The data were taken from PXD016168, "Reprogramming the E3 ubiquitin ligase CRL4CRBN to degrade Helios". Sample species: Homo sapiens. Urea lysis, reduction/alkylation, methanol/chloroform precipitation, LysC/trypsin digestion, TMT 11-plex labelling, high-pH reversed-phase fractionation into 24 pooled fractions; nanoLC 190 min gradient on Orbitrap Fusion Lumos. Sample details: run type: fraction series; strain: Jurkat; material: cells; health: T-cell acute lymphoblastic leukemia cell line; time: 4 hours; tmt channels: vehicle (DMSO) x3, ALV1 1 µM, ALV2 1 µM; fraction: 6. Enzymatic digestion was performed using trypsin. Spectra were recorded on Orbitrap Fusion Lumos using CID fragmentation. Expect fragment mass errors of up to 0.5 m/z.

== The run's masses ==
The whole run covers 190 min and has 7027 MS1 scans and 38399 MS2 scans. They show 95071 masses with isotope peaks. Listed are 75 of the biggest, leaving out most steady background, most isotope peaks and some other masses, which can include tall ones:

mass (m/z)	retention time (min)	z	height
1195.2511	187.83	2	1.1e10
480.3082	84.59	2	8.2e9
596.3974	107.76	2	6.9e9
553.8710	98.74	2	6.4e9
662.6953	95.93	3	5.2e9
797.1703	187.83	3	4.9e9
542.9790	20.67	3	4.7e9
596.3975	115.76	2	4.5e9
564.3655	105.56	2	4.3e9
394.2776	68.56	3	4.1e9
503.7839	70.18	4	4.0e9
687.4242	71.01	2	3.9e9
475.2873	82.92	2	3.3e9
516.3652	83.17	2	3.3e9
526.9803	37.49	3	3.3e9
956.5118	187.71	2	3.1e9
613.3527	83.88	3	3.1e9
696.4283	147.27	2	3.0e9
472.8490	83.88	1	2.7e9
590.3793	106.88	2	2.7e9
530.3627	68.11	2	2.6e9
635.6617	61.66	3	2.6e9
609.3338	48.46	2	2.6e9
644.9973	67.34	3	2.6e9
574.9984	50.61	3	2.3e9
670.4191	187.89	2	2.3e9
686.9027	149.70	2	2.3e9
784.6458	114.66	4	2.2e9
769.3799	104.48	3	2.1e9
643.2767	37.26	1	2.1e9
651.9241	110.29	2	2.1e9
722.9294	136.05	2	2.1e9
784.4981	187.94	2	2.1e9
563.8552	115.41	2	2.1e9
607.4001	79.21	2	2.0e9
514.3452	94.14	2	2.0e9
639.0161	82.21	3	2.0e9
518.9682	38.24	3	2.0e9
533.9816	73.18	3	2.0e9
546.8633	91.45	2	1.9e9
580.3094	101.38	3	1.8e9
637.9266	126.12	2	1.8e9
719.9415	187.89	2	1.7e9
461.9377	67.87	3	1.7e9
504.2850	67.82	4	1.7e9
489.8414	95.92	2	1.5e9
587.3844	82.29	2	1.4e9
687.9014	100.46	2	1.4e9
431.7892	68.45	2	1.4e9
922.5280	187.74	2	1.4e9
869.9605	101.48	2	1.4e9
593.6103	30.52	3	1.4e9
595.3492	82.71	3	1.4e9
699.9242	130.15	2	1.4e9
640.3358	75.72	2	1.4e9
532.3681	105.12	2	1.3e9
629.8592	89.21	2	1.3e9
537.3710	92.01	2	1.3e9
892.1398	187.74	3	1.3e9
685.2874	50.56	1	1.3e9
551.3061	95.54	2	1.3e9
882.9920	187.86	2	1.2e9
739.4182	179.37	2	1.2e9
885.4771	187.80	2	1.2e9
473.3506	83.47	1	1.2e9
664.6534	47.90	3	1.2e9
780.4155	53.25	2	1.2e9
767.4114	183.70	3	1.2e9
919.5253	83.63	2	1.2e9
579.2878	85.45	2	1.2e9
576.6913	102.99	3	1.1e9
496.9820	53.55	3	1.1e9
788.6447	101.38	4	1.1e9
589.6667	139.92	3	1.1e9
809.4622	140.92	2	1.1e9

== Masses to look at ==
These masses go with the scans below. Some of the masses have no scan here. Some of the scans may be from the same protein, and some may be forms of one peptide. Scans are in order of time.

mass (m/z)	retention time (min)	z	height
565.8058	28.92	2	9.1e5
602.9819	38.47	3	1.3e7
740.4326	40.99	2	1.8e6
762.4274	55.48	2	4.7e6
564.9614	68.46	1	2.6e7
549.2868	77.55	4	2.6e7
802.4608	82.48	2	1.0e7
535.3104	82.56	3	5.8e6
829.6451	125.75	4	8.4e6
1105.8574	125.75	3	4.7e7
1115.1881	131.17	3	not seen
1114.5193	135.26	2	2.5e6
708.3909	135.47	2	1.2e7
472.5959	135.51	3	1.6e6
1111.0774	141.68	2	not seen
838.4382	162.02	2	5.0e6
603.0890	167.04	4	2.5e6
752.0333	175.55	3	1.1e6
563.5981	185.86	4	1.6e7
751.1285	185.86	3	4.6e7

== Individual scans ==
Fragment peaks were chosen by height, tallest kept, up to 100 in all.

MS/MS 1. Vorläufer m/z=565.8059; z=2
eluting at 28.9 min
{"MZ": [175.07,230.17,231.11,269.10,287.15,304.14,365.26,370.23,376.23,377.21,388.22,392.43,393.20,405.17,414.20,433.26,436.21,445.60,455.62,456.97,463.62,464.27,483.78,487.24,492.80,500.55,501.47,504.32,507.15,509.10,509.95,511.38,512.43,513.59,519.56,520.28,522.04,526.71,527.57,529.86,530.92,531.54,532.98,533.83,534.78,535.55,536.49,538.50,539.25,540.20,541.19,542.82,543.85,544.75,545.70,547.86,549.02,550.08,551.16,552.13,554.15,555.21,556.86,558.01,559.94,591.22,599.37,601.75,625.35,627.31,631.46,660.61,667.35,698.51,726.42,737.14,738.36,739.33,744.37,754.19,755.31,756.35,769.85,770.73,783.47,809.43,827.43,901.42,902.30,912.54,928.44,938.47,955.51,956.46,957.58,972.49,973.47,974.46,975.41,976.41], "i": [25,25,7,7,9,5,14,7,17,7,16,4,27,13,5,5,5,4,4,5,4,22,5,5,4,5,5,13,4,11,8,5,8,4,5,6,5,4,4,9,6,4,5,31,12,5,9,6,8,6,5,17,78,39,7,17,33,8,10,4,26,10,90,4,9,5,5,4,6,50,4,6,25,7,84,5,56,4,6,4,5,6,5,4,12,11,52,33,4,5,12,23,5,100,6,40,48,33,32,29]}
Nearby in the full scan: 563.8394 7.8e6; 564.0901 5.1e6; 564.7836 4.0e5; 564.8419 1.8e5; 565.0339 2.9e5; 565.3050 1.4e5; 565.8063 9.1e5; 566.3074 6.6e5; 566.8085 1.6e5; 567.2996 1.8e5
Candidates:
1) (+229.16)-YAYVTER	very strong, 99%
Protein: Probable ATP-dependent RNA helicase DDX6 (DDX6, P26196) (or a close relative)
Marked peaks:
| m/z | ion |
|---|---|
| 175.07 | y1 |
| 304.14 | y2 |
| 405.17 | y3 |
| 504.32 | y4 |
| 667.35 | y5 |
| 738.36 | y6 |
| 393.20 | b1 |
| 464.27 | b2 |
| 627.31 | b3 |
| 726.42 | b4 |
| 827.43 | b5 |
| 956.46 | b6 |
| 287.15 | y2-NH3 |
| 388.22 | y3-NH3 |
| 487.24 | y4-NH3 |
| 809.43 | b5-H2O |
| 938.47 | b6-H2O |
| 365.26 | a1 |
| 436.21 | a2 |
| 599.37 | a3 |
| 928.44 | a6 |
| 556.86 | precursor-H2O 2+ |
| 739.33 | y6 M+1 |
| 957.58 | b6 M+1 |

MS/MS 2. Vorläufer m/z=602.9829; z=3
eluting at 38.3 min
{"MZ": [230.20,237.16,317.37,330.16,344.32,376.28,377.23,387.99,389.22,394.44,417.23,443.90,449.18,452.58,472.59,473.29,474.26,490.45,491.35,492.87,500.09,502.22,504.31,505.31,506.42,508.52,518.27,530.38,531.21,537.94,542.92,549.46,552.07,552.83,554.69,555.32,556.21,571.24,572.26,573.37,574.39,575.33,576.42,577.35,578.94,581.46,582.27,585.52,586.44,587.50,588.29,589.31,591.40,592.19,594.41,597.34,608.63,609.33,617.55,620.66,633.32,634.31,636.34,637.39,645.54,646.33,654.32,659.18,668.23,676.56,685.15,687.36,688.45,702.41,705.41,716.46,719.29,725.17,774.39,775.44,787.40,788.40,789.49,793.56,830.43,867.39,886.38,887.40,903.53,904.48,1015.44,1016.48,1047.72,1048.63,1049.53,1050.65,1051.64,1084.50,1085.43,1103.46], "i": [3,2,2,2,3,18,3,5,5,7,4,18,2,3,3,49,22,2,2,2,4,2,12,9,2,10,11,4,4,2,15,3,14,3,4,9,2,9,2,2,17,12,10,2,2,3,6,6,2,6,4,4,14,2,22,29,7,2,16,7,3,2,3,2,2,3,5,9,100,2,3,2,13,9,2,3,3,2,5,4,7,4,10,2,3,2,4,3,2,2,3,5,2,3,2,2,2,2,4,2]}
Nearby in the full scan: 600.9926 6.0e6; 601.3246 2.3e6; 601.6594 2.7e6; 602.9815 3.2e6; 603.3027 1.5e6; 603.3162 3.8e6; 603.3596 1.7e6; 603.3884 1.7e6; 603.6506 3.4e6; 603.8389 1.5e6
Candidates:
1) (+229.16)-GDEQQVESMTPK(+229.16)	very strong, 99%
Protein: Elongation factor-like GTPase 1 (EFL1, Q7Z2Z2)
Marked peaks:
| m/z | ion |
|---|---|
| 376.28 | y1 |
| 473.29 | y2 |
| 574.39 | y3 |
| 705.41 | y4 |
| 531.21 | b3 |
| 659.18 | b4 |
| 787.40 | b5 |
| 886.38 | b6 |
| 443.90 | b6 2+ |
| 1015.44 | b7 |
| 508.52 | b7 2+ |
| 552.07 | b8 2+ |
| 617.55 | b9 2+ |
| 668.23 | b10 2+ |
| 688.45 | y4-NH3 |
| 542.92 | b8-H2O 2+ |
| 597.34 | precursor-H2O 3+ |
| 377.23 | y1 M+1 |
| 788.40 | b5 M+1 |

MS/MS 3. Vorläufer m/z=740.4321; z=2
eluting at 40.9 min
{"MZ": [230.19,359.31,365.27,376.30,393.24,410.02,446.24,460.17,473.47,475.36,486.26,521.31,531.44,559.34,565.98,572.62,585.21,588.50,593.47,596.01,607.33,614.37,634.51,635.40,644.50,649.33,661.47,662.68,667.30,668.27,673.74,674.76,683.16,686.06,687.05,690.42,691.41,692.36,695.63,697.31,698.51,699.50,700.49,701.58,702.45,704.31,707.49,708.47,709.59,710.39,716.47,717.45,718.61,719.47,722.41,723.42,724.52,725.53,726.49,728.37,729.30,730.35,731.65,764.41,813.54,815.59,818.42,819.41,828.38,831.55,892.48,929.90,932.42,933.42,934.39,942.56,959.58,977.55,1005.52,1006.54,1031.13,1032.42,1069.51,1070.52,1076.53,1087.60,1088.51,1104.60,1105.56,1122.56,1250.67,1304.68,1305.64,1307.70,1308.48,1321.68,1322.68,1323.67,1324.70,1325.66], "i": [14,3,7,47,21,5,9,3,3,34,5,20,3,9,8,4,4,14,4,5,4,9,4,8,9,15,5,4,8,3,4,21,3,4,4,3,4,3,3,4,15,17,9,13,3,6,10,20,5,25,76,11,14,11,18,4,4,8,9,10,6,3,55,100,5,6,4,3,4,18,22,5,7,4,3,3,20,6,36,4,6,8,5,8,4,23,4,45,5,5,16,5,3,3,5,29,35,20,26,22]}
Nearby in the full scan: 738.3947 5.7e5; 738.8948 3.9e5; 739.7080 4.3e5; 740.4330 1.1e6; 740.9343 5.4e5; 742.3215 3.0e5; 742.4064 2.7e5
Candidates:
1) (+229.16)-YQQDQIVK(+229.16)	weak, 60%
2) (+229.16)-YQQDQLVK(+229.16)	weak, 40%
The I/L forms fit the peaks equally well.
Protein: Phosphatidylinositol 3-kinase regulatory subunit beta (PIK3R2, O00459) (or a close relative)
Marked peaks for the first candidate:
| m/z | ion |
|---|---|
| 376.30 | y1 |
| 475.36 | y2 |
| 588.50 | y3 |
| 716.47 | y4 |
| 831.55 | y5 |
| 959.58 | y6 |
| 1087.60 | y7 |
| 393.24 | b1 |
| 521.31 | b2 |
| 649.33 | b3 |
| 764.41 | b4 |
| 892.48 | b5 |
| 1005.52 | b6 |
| 1104.60 | b7 |
| 698.51 | y4-H2O |
| 699.50 | y4-NH3 |
| 813.54 | y5-H2O |
| 942.56 | y6-NH3 |
| 365.27 | a1 |
| 977.55 | a6 |
| 731.65 | precursor-H2O 2+ |
| 700.49 | y4-NH3 M+1 |
| 717.45 | y4 M+1 |
| 1006.54 | b6 M+1 |
| 1088.51 | y7 M+1 |
| 1105.56 | b7 M+1 |

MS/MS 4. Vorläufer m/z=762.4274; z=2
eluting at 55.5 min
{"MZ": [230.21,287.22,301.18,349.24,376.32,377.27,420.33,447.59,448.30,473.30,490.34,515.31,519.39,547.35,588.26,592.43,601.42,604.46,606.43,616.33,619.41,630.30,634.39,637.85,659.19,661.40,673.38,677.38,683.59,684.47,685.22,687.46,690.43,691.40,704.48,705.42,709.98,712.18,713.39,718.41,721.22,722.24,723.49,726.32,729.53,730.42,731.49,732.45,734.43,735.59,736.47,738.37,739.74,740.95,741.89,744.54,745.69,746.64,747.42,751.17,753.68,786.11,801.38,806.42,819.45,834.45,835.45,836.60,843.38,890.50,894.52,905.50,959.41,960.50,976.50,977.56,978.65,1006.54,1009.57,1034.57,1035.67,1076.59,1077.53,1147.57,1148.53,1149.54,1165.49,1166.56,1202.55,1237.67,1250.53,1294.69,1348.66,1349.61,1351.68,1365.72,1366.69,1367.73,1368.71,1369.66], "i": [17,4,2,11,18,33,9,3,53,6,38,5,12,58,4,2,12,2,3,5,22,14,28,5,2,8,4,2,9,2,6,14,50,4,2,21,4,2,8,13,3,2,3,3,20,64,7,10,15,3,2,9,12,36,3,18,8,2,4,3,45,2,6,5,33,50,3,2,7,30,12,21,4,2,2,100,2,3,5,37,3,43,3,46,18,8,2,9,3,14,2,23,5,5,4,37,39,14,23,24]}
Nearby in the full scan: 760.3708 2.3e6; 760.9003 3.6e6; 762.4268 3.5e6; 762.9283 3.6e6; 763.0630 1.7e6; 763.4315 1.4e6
Candidates:
1) (+229.16)-FAVSAEAENK(+229.16)	very strong, 99%
Protein: Protein KHNYN (KHNYN, O15037)
Marked peaks:
| m/z | ion |
|---|---|
| 376.32 | y1 |
| 490.34 | y2 |
| 619.41 | y3 |
| 690.43 | y4 |
| 819.45 | y5 |
| 890.50 | y6 |
| 977.56 | y7 |
| 1076.59 | y8 |
| 1147.57 | y9 |
| 377.27 | b1 |
| 448.30 | b2 |
| 547.35 | b3 |
| 634.39 | b4 |
| 705.42 | b5 |
| 834.45 | b6 |
| 905.50 | b7 |
| 1034.57 | b8 |
| 473.30 | y2-NH3 |
| 601.42 | y3-H2O |
| 673.38 | y4-NH3 |
| 801.38 | y5-H2O |
| 616.33 | b4-H2O |
| 687.46 | b5-H2O |
| 349.24 | a1 |
| 420.33 | a2 |
| 519.39 | a3 |
| 606.43 | a4 |
| 1006.54 | a8 |
| 753.68 | precursor-H2O 2+ |
| 691.40 | y4 M+1 |
| 835.45 | b6 M+1 |
| 978.65 | y7 M+1 |
| 1035.67 | b8 M+1 |
| 1077.53 | y8 M+1 |

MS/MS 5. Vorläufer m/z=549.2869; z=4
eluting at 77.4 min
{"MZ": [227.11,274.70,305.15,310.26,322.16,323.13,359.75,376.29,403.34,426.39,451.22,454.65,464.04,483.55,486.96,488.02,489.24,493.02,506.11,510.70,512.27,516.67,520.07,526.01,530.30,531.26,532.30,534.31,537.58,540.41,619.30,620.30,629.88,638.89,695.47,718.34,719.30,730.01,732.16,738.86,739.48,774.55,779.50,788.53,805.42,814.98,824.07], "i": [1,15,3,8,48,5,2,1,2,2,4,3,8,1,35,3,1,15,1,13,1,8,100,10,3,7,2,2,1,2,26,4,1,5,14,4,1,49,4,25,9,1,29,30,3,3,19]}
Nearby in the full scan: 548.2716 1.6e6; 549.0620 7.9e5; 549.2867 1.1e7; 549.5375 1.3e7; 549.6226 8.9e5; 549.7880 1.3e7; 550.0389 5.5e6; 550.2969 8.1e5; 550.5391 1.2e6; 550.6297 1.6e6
Candidates:
1) (+229.16)-EEWHGHVTALSVAPEFR	very strong, 99%
Protein: N-alpha-acetyltransferase 20 (NAA20, P61599)
Marked peaks:
| m/z | ion |
|---|---|
| 322.16 | y2 |
| 451.22 | y3 |
| 274.70 | y4 2+ |
| 619.30 | y5 |
| 310.26 | y5 2+ |
| 718.34 | y6 |
| 359.75 | y6 2+ |
| 805.42 | y7 |
| 638.89 | b9 2+ |
| 695.47 | b10 2+ |
| 464.04 | b10 3+ |
| 738.86 | b11 2+ |
| 493.02 | b11 3+ |
| 788.53 | b12 2+ |
| 526.01 | b12 3+ |
| 824.07 | b13 2+ |
| 305.15 | y2-NH3 |
| 530.30 | y4-H2O |
| 531.26 | y4-NH3 |
| 730.01 | b11-H2O 2+ |
| 779.50 | b12-H2O 2+ |
| 814.98 | b13-H2O 2+ |
| 532.30 | y4-NH3 M+1 |
| 620.30 | y5 M+1 |
| 719.30 | y6 M+1 |

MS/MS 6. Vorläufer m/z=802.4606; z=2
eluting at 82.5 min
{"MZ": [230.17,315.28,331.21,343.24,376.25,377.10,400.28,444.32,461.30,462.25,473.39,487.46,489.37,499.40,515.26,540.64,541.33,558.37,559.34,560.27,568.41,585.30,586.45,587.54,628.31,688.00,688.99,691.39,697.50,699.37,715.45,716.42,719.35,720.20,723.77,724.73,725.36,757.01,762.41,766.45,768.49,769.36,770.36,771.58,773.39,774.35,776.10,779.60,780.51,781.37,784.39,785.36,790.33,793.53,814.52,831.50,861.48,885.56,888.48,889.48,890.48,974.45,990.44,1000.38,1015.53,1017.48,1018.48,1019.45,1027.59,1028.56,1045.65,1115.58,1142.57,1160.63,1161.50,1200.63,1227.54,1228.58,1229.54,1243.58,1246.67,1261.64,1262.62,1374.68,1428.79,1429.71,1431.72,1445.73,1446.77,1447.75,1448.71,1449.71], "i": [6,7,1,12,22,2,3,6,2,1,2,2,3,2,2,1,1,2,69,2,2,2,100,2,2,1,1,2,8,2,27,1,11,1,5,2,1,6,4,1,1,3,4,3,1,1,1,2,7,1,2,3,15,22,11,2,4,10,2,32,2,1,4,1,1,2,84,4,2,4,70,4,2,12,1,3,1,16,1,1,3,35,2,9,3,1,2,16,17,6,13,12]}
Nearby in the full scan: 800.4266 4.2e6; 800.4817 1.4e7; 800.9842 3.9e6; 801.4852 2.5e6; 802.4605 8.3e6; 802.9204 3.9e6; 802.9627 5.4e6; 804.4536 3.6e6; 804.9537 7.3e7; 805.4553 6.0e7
Candidates:
1) (+229.16)-ITDC(+57.02)AVEPLK(+229.16)	very strong, 99%
Protein: TRAF3-interacting protein 1 (TRAF3IP1, Q8TDR0)
Marked peaks:
| m/z | ion |
|---|---|
| 376.25 | y1 |
| 489.37 | y2 |
| 586.45 | y3 |
| 715.45 | y4 |
| 814.52 | y5 |
| 885.56 | y6 |
| 1045.65 | y7 |
| 1160.63 | y8 |
| 1261.64 | y9 |
| 343.24 | b1 |
| 444.32 | b2 |
| 559.34 | b3 |
| 719.35 | b4 |
| 790.33 | b5 |
| 889.48 | b6 |
| 1018.48 | b7 |
| 1115.58 | b8 |
| 1228.58 | b9 |
| 568.41 | y3-H2O |
| 697.50 | y4-H2O |
| 1028.56 | y7-NH3 |
| 1142.57 | y8-H2O |
| 315.28 | a1 |
| 691.39 | a4 |
| 762.41 | a5 |
| 861.48 | a6 |
| 990.44 | a7 |
| 1200.63 | a9 |
| 793.53 | precursor-H2O 2+ |
| 377.10 | y1 M+1 |
| 560.27 | b3 M+1 |
| 587.54 | y3 M+1 |
| 716.42 | y4 M+1 |
| 720.20 | b4 M+1 |
| 890.48 | b6 M+1 |
| 1019.45 | b7 M+1 |
| 1161.50 | y8 M+1 |
| 1229.54 | b9 M+1 |
| 1262.62 | y9 M+1 |

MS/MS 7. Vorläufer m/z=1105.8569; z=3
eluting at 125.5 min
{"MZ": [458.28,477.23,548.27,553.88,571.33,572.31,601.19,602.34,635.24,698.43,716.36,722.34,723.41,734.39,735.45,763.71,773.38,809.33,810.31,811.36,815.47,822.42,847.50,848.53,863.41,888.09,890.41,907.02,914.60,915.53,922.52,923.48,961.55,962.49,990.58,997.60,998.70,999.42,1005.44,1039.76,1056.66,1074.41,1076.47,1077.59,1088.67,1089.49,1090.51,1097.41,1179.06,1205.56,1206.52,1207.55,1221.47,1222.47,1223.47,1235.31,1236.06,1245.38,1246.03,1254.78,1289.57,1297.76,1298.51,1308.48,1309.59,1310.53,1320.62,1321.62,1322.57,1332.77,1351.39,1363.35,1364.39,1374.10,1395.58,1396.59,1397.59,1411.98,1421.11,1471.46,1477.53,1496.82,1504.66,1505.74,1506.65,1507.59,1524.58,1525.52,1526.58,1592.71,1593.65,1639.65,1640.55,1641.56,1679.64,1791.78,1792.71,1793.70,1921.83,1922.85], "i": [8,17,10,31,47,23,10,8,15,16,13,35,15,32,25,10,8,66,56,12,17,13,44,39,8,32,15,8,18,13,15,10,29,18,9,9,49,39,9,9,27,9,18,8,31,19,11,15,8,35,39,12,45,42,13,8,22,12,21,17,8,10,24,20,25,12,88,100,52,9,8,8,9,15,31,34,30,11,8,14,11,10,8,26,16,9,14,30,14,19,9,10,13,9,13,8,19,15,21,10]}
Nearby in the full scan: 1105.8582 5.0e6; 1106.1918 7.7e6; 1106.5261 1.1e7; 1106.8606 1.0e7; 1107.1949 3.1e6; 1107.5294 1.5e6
Candidates:
1) (+229.16)-DLIYINDEDPSSSIESSDPSLSSSATSNR	very strong, 99%
Protein: ETS-related transcription factor Elf-1 (ELF1, P32519)
Marked peaks:
| m/z | ion |
|---|---|
| 477.23 | y4 |
| 548.27 | y5 |
| 635.24 | y6 |
| 722.34 | y7 |
| 809.33 | y8 |
| 922.52 | y9 |
| 553.88 | y11 2+ |
| 1221.47 | y12 |
| 1308.48 | y13 |
| 1395.58 | y14 |
| 698.43 | y14 2+ |
| 1524.58 | y15 |
| 998.70 | y20 2+ |
| 1235.31 | y24 2+ |
| 458.28 | b2 |
| 571.33 | b3 |
| 734.39 | b4 |
| 847.50 | b5 |
| 961.55 | b6 |
| 1076.47 | b7 |
| 1205.56 | b8 |
| 1320.62 | b9 |
| 1504.66 | b11 |
| 1791.78 | b14 |
| 1297.76 | b22 2+ |
| 716.36 | b4-H2O |
| 572.31 | b3 M+1 |
| 723.41 | y7 M+1 |
| 923.48 | y9 M+1 |
| 962.49 | b6 M+1 |
| 1077.59 | b7 M+1 |
| 1222.47 | y12 M+1 |

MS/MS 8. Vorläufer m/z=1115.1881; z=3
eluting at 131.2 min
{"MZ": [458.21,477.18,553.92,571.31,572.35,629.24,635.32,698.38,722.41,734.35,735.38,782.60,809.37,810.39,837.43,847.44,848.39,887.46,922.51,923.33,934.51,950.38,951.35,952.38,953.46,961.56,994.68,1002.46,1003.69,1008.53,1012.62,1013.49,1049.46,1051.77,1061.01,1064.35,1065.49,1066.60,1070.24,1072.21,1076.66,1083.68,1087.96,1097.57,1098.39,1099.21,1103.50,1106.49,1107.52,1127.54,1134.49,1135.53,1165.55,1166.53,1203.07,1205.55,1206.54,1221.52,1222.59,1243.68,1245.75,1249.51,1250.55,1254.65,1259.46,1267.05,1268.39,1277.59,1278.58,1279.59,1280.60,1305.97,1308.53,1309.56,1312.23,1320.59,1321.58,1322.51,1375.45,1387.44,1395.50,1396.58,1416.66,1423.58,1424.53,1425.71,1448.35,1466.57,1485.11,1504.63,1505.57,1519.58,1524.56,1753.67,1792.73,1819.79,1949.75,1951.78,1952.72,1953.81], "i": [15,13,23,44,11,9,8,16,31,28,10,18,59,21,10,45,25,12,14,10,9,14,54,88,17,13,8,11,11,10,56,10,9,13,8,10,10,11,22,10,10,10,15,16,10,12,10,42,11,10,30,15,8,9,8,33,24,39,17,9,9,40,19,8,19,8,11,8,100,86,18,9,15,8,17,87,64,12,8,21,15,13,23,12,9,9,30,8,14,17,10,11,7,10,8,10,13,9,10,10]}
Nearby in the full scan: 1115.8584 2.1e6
Candidates: unassigned

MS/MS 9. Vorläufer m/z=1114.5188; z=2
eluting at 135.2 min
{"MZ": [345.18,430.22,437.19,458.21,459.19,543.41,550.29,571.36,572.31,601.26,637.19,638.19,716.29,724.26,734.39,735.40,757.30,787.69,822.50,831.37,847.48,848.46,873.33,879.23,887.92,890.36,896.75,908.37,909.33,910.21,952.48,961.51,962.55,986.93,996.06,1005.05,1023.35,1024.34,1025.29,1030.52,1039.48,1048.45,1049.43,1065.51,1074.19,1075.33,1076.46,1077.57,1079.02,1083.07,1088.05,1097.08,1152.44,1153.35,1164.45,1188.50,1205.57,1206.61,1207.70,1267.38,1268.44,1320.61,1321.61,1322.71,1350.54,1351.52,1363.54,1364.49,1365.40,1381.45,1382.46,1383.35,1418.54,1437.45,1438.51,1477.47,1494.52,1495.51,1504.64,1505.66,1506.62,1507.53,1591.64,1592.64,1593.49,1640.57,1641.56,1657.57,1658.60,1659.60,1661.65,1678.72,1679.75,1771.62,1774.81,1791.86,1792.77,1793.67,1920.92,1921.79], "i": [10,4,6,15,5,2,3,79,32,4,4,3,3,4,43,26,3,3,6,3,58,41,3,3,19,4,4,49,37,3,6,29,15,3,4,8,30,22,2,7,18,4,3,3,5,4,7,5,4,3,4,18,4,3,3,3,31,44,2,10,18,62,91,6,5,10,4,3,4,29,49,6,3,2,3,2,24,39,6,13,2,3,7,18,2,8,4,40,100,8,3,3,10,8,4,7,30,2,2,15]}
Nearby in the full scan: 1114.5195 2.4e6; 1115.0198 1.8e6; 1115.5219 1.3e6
Against scan 7, this peptide measures about 1087.53 Da lighter. Recurring here: scan 7's b4, b5, b6, b7, b8, b9, b11 and b14. Shifted by that mass: that scan's y15 to 437.19 (y4 here).
Candidates:
1) (+229.16)-DLIYINDEDPSSSIESSD	very strong, 99%
Protein: ETS-related transcription factor Elf-1 (ELF1, P32519)
Marked peaks:
| m/z | ion |
|---|---|
| 437.19 | y4 |
| 550.29 | y5 |
| 637.19 | y6 |
| 724.26 | y7 |
| 908.37 | y9 |
| 1023.35 | y10 |
| 1152.44 | y11 |
| 1267.38 | y12 |
| 1381.45 | y13 |
| 1494.52 | y14 |
| 1657.57 | y15 |
| 345.18 | b1 |
| 458.21 | b2 |
| 571.36 | b3 |
| 734.39 | b4 |
| 847.48 | b5 |
| 961.51 | b6 |
| 1076.46 | b7 |
| 1205.57 | b8 |
| 1320.61 | b9 |
| 1504.64 | b11 |
| 1591.64 | b12 |
| 1678.72 | b13 |
| 1791.86 | b14 |
| 1920.92 | b15 |
| 890.36 | y9-H2O |
| 1363.54 | y13-H2O |
| 1477.47 | y14-NH3 |
| 1640.57 | y15-NH3 |
| 716.29 | b4-H2O |
| 1188.50 | b8-NH3 |
| 1661.65 | b13-NH3 |
| 1774.81 | b14-NH3 |
| 430.22 | a2 |
| 543.41 | a3 |
| 1048.45 | a7 |
| 459.19 | b2 M+1 |
| 572.31 | b3 M+1 |
| 735.40 | b4 M+1 |
| 909.33 | y9 M+1 |
| 962.55 | b6 M+1 |
| 1024.34 | y10 M+1 |
| 1077.57 | b7 M+1 |
| 1153.35 | y11 M+1 |
| 1641.56 | y15-NH3 M+1 |

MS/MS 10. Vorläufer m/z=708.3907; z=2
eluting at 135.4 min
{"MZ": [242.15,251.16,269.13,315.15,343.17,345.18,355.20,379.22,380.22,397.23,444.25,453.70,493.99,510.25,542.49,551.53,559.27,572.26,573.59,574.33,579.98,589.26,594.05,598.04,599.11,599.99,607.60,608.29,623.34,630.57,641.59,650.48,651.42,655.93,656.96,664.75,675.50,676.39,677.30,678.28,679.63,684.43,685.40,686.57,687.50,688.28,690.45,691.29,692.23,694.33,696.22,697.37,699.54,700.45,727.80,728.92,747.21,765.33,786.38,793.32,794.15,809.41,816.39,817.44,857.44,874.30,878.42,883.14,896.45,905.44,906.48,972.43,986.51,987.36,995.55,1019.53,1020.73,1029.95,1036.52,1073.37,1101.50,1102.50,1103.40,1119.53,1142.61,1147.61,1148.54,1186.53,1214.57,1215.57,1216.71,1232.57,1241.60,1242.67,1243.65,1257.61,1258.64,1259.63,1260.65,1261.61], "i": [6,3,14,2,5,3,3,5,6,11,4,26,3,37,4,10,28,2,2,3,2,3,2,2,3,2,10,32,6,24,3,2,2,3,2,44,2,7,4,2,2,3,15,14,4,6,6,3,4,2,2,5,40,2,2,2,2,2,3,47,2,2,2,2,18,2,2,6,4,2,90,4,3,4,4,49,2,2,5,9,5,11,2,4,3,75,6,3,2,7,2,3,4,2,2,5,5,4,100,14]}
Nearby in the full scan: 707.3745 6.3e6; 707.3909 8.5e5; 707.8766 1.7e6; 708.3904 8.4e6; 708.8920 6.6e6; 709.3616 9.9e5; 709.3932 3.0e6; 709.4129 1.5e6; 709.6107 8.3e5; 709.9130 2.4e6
Candidates:
1) (+229.16)-DVDAYLLQLH	very strong, 99%
Protein: KATNB1-like protein 1 (KATNBL1, Q9H079)
Marked peaks:
| m/z | ion |
|---|---|
| 269.13 | y2 |
| 397.23 | y3 |
| 510.25 | y4 |
| 623.34 | y5 |
| 786.38 | y6 |
| 857.44 | y7 |
| 972.43 | y8 |
| 345.18 | b1 |
| 444.25 | b2 |
| 559.27 | b3 |
| 793.32 | b5 |
| 906.48 | b6 |
| 1019.53 | b7 |
| 1147.61 | b8 |
| 1260.65 | b9 |
| 251.16 | y2-H2O |
| 379.22 | y3-H2O |
| 380.22 | y3-NH3 |
| 765.33 | a5 |
| 878.42 | a6 |
| 699.54 | precursor-H2O 2+ |
| 794.15 | b5 M+1 |
| 1148.54 | b8 M+1 |
| 1261.61 | b9 M+1 |

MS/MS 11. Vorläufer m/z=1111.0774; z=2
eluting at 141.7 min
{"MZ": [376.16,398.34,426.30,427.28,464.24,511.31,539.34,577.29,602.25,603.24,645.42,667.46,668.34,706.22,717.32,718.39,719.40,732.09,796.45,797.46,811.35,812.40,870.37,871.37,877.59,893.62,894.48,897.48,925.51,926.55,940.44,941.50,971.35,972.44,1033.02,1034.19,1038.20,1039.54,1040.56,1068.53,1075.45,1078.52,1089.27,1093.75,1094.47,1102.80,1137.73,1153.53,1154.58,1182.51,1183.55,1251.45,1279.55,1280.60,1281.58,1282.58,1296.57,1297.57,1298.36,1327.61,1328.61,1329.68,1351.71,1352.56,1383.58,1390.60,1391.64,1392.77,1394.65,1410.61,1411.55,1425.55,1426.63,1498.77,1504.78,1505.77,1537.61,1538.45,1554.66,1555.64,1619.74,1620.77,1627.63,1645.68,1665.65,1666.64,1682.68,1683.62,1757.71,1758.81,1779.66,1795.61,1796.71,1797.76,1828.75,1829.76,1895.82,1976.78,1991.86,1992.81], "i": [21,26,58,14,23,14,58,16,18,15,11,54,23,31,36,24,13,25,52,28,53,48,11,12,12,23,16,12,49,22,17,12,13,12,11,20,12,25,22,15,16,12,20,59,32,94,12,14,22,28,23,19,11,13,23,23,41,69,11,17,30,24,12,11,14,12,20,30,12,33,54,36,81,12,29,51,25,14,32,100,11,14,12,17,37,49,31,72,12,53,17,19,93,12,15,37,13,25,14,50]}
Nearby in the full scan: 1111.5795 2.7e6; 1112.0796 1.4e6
Candidates:
1) (+229.16)-PVLQEENNQESFIAFAR	very strong, 99%
Protein: Elongation factor-like GTPase 1 (EFL1, Q7Z2Z2)
Marked peaks:
| m/z | ion |
|---|---|
| 464.24 | y4 |
| 577.29 | y5 |
| 811.35 | y7 |
| 940.44 | y8 |
| 1068.53 | y9 |
| 1182.51 | y10 |
| 1296.57 | y11 |
| 1425.55 | y12 |
| 1554.66 | y13 |
| 1682.68 | y14 |
| 426.30 | b2 |
| 539.34 | b3 |
| 667.46 | b4 |
| 796.45 | b5 |
| 925.51 | b6 |
| 1039.54 | b7 |
| 1153.53 | b8 |
| 1281.58 | b9 |
| 1410.61 | b10 |
| 1828.75 | b14 |
| 376.16 | y3-NH3 |
| 1279.55 | y11-NH3 |
| 398.34 | a2 |
| 511.31 | a3 |
| 897.48 | a6 |
| 427.28 | b2 M+1 |
| 668.34 | b4 M+1 |
| 797.46 | b5 M+1 |
| 926.55 | b6 M+1 |
| 941.50 | y8 M+1 |
| 1183.55 | y10 M+1 |
| 1282.58 | b9 M+1 |

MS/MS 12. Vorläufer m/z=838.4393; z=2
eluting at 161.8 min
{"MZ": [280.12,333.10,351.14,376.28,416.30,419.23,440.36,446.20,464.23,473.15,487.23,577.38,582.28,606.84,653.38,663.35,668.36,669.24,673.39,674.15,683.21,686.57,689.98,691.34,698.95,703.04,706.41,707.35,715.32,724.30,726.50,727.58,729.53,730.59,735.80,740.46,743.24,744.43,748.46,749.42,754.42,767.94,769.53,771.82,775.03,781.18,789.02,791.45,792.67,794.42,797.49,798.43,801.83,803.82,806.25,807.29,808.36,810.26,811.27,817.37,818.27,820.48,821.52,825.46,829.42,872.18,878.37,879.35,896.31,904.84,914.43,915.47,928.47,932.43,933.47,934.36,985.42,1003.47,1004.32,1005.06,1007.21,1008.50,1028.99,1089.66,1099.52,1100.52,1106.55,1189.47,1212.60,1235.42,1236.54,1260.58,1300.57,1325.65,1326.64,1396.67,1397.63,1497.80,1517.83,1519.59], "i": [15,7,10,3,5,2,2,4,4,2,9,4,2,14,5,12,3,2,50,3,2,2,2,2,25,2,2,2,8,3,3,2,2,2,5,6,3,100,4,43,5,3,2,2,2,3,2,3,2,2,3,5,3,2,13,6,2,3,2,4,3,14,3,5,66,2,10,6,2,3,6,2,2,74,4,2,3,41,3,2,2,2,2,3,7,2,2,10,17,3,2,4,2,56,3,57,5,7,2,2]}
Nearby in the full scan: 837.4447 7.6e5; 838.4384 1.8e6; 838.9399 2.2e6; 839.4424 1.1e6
Candidates:
1) (+229.16)-SVAWAPSGNLLATC(+57.02)	very strong, 99%
Protein: Probable cytosolic iron-sulfur protein assembly protein CIAO1 (CIAO1, O76071)
Marked peaks:
| m/z | ion |
|---|---|
| 280.12 | y2 |
| 351.14 | y3 |
| 464.23 | y4 |
| 577.38 | y5 |
| 691.34 | y6 |
| 748.46 | y7 |
| 932.43 | y9 |
| 1003.47 | y10 |
| 1189.47 | y11 |
| 1260.58 | y12 |
| 416.30 | b2 |
| 487.23 | b3 |
| 673.39 | b4 |
| 744.43 | b5 |
| 928.47 | b7 |
| 1099.52 | b9 |
| 1212.60 | b10 |
| 1325.65 | b11 |
| 1396.67 | b12 |
| 1497.80 | b13 |
| 333.10 | y3-H2O |
| 446.20 | y4-H2O |
| 817.37 | y8-H2O |
| 914.43 | y9-H2O |
| 726.50 | b5-H2O |
| 829.42 | precursor-H2O 2+ |
| 933.47 | y9 M+1 |
| 1004.32 | y10 M+1 |
| 1100.52 | b9 M+1 |
| 1326.64 | b11 M+1 |
| 1397.63 | b12 M+1 |

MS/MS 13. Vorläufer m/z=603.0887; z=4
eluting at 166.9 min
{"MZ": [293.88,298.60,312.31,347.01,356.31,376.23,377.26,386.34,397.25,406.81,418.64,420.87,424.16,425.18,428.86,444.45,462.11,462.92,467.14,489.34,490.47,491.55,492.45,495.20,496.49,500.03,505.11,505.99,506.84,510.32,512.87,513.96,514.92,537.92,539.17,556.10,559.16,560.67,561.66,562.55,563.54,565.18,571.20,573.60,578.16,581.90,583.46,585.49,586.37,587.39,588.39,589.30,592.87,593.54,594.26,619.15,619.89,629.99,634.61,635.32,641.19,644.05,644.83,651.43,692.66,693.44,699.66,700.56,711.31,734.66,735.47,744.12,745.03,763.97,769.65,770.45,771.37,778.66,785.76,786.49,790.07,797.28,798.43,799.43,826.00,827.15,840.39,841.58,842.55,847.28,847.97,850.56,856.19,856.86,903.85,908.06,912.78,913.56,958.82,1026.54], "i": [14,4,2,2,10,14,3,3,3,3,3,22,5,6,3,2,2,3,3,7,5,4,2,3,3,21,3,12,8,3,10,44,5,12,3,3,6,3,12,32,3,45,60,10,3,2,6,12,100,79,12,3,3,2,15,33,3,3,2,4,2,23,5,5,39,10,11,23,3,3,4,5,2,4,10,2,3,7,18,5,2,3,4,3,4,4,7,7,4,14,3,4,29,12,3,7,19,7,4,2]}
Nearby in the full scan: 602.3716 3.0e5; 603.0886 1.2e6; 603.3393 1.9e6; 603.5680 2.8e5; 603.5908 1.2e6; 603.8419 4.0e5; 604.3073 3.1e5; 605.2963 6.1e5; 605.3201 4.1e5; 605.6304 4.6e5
Candidates:
1) (+229.16)-GHATDEWFLLSSHIPLK(+229.16)	very strong, 99%
Protein: Ras GTPase-activating protein 1 (RASA1, P20936)
Marked peaks:
| m/z | ion |
|---|---|
| 376.23 | y1 |
| 489.34 | y2 |
| 586.37 | y3 |
| 293.88 | y3 2+ |
| 699.66 | y4 |
| 505.99 | y7 2+ |
| 562.55 | y8 2+ |
| 619.15 | y9 2+ |
| 692.66 | y10 2+ |
| 785.76 | y11 2+ |
| 424.16 | b2 |
| 495.20 | b3 |
| 711.31 | b5 |
| 356.31 | b5 2+ |
| 840.39 | b6 |
| 420.87 | b6 2+ |
| 1026.54 | b7 |
| 513.96 | b7 2+ |
| 644.05 | b9 2+ |
| 700.56 | b10 2+ |
| 856.19 | b13 2+ |
| 571.20 | b13 3+ |
| 912.78 | b14 2+ |
| 377.26 | y1 M+1 |

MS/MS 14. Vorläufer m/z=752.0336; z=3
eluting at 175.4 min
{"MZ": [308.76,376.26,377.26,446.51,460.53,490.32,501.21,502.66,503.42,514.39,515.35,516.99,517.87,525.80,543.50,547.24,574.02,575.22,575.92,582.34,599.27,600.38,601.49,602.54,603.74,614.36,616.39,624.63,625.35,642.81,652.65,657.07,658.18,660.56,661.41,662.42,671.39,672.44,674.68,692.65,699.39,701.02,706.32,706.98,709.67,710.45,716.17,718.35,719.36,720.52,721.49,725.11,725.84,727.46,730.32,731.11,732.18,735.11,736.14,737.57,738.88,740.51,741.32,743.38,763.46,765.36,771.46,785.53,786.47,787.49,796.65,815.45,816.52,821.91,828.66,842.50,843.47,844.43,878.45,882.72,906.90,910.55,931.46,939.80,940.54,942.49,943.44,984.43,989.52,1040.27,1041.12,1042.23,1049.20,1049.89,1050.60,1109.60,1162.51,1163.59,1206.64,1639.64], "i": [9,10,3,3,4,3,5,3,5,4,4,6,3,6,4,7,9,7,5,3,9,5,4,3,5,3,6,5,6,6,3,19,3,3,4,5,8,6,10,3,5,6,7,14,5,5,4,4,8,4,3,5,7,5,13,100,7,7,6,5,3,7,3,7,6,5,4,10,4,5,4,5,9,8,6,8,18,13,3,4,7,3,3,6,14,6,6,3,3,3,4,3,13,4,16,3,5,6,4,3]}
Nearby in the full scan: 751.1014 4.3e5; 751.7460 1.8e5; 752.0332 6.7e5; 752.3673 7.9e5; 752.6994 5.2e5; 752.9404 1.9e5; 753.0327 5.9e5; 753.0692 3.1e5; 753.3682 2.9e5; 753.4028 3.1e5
Candidates:
1) (+229.16)-RDDM(+15.99)ESLGYVLMYFNR	very strong, 99%
Protein: Casein kinase I isoform alpha (CSNK1A1, P48729)
Marked peaks:
| m/z | ion |
|---|---|
| 599.27 | y4 |
| 730.32 | y5 |
| 843.47 | y6 |
| 942.49 | y7 |
| 1162.51 | y9 |
| 501.21 | b2 |
| 616.39 | b3 |
| 308.76 | b3 2+ |
| 657.07 | b9 2+ |

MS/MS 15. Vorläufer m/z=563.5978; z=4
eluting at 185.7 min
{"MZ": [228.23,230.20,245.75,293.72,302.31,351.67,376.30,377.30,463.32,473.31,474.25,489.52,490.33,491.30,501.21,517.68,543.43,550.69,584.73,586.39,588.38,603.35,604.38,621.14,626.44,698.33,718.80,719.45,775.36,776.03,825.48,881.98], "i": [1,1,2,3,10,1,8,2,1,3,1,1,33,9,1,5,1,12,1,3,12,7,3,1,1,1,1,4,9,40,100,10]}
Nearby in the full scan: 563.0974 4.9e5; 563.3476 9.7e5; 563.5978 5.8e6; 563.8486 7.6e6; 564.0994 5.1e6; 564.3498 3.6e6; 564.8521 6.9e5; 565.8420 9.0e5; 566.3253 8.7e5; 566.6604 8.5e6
Candidates:
1) (+229.16)-QAWLENIRPVLVINK(+229.16)	very strong, 99%
Protein: Elongation factor-like GTPase 1 (EFL1, Q7Z2Z2)
Marked peaks:
| m/z | ion |
|---|---|
| 376.30 | y1 |
| 490.33 | y2 |
| 245.75 | y2 2+ |
| 603.35 | y3 |
| 302.31 | y3 2+ |
| 775.36 | b11 2+ |
| 825.48 | b12 2+ |
| 881.98 | b13 2+ |
| 473.31 | y2-NH3 |
| 586.39 | y3-NH3 |
| 377.30 | y1 M+1 |
| 474.25 | y2-NH3 M+1 |
| 491.30 | y2 M+1 |
| 604.38 | y3 M+1 |

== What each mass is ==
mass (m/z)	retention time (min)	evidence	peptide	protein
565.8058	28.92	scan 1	(+229.16)-YAYVTER	DDX6 (or a close relative)
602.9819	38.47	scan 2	(+229.16)-GDEQQVESMTPK(+229.16)	EFL1
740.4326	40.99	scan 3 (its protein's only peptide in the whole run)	(+229.16)-YQQDQIVK(+229.16) (I or L uncertain)	PIK3R2 (or a close relative) (rests on one peptide)
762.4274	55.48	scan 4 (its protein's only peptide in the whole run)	(+229.16)-FAVSAEAENK(+229.16)	KHNYN (rests on one peptide)
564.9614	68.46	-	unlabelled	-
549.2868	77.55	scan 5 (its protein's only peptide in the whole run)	(+229.16)-EEWHGHVTALSVAPEFR	NAA20 (rests on one peptide)
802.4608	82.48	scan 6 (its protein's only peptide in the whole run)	(+229.16)-ITDC(+57.02)AVEPLK(+229.16)	TRAF3IP1 (rests on one peptide)
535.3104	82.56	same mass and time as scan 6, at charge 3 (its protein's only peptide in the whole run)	(+229.16)-ITDC(+57.02)AVEPLK(+229.16)	TRAF3IP1 (rests on one peptide)
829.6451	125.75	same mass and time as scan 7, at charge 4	(+229.16)-DLIYINDEDPSSSIESSDPSLSSSATSNR	ELF1
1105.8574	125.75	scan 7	(+229.16)-DLIYINDEDPSSSIESSDPSLSSSATSNR	ELF1
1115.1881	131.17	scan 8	unlabelled	-
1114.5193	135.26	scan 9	(+229.16)-DLIYINDEDPSSSIESSD	ELF1
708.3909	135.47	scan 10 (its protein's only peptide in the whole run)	(+229.16)-DVDAYLLQLH	KATNBL1 (rests on one peptide)
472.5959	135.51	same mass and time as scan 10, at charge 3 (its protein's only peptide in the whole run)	(+229.16)-DVDAYLLQLH	KATNBL1 (rests on one peptide)
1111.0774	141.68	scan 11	(+229.16)-PVLQEENNQESFIAFAR	EFL1
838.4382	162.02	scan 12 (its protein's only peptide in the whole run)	(+229.16)-SVAWAPSGNLLATC(+57.02)	CIAO1 (rests on one peptide)
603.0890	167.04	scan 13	(+229.16)-GHATDEWFLLSSHIPLK(+229.16)	RASA1
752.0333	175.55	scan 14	(+229.16)-RDDM(+15.99)ESLGYVLMYFNR	CSNK1A1
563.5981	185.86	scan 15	(+229.16)-QAWLENIRPVLVINK(+229.16)	EFL1
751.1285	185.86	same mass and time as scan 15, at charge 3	(+229.16)-QAWLENIRPVLVINK(+229.16)	EFL1

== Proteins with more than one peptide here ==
- Scans 2, 11 and 15: 3 peptides of Elongation factor-like GTPase 1 (EFL1, Q7Z2Z2). These scans cover residues 133-147 and 482-510 of its 1120 residues.
- Scans 7 and 9: 2 peptides of ETS-related transcription factor Elf-1 (ELF1, P32519). These scans cover residues 295-323 of its 619 residues.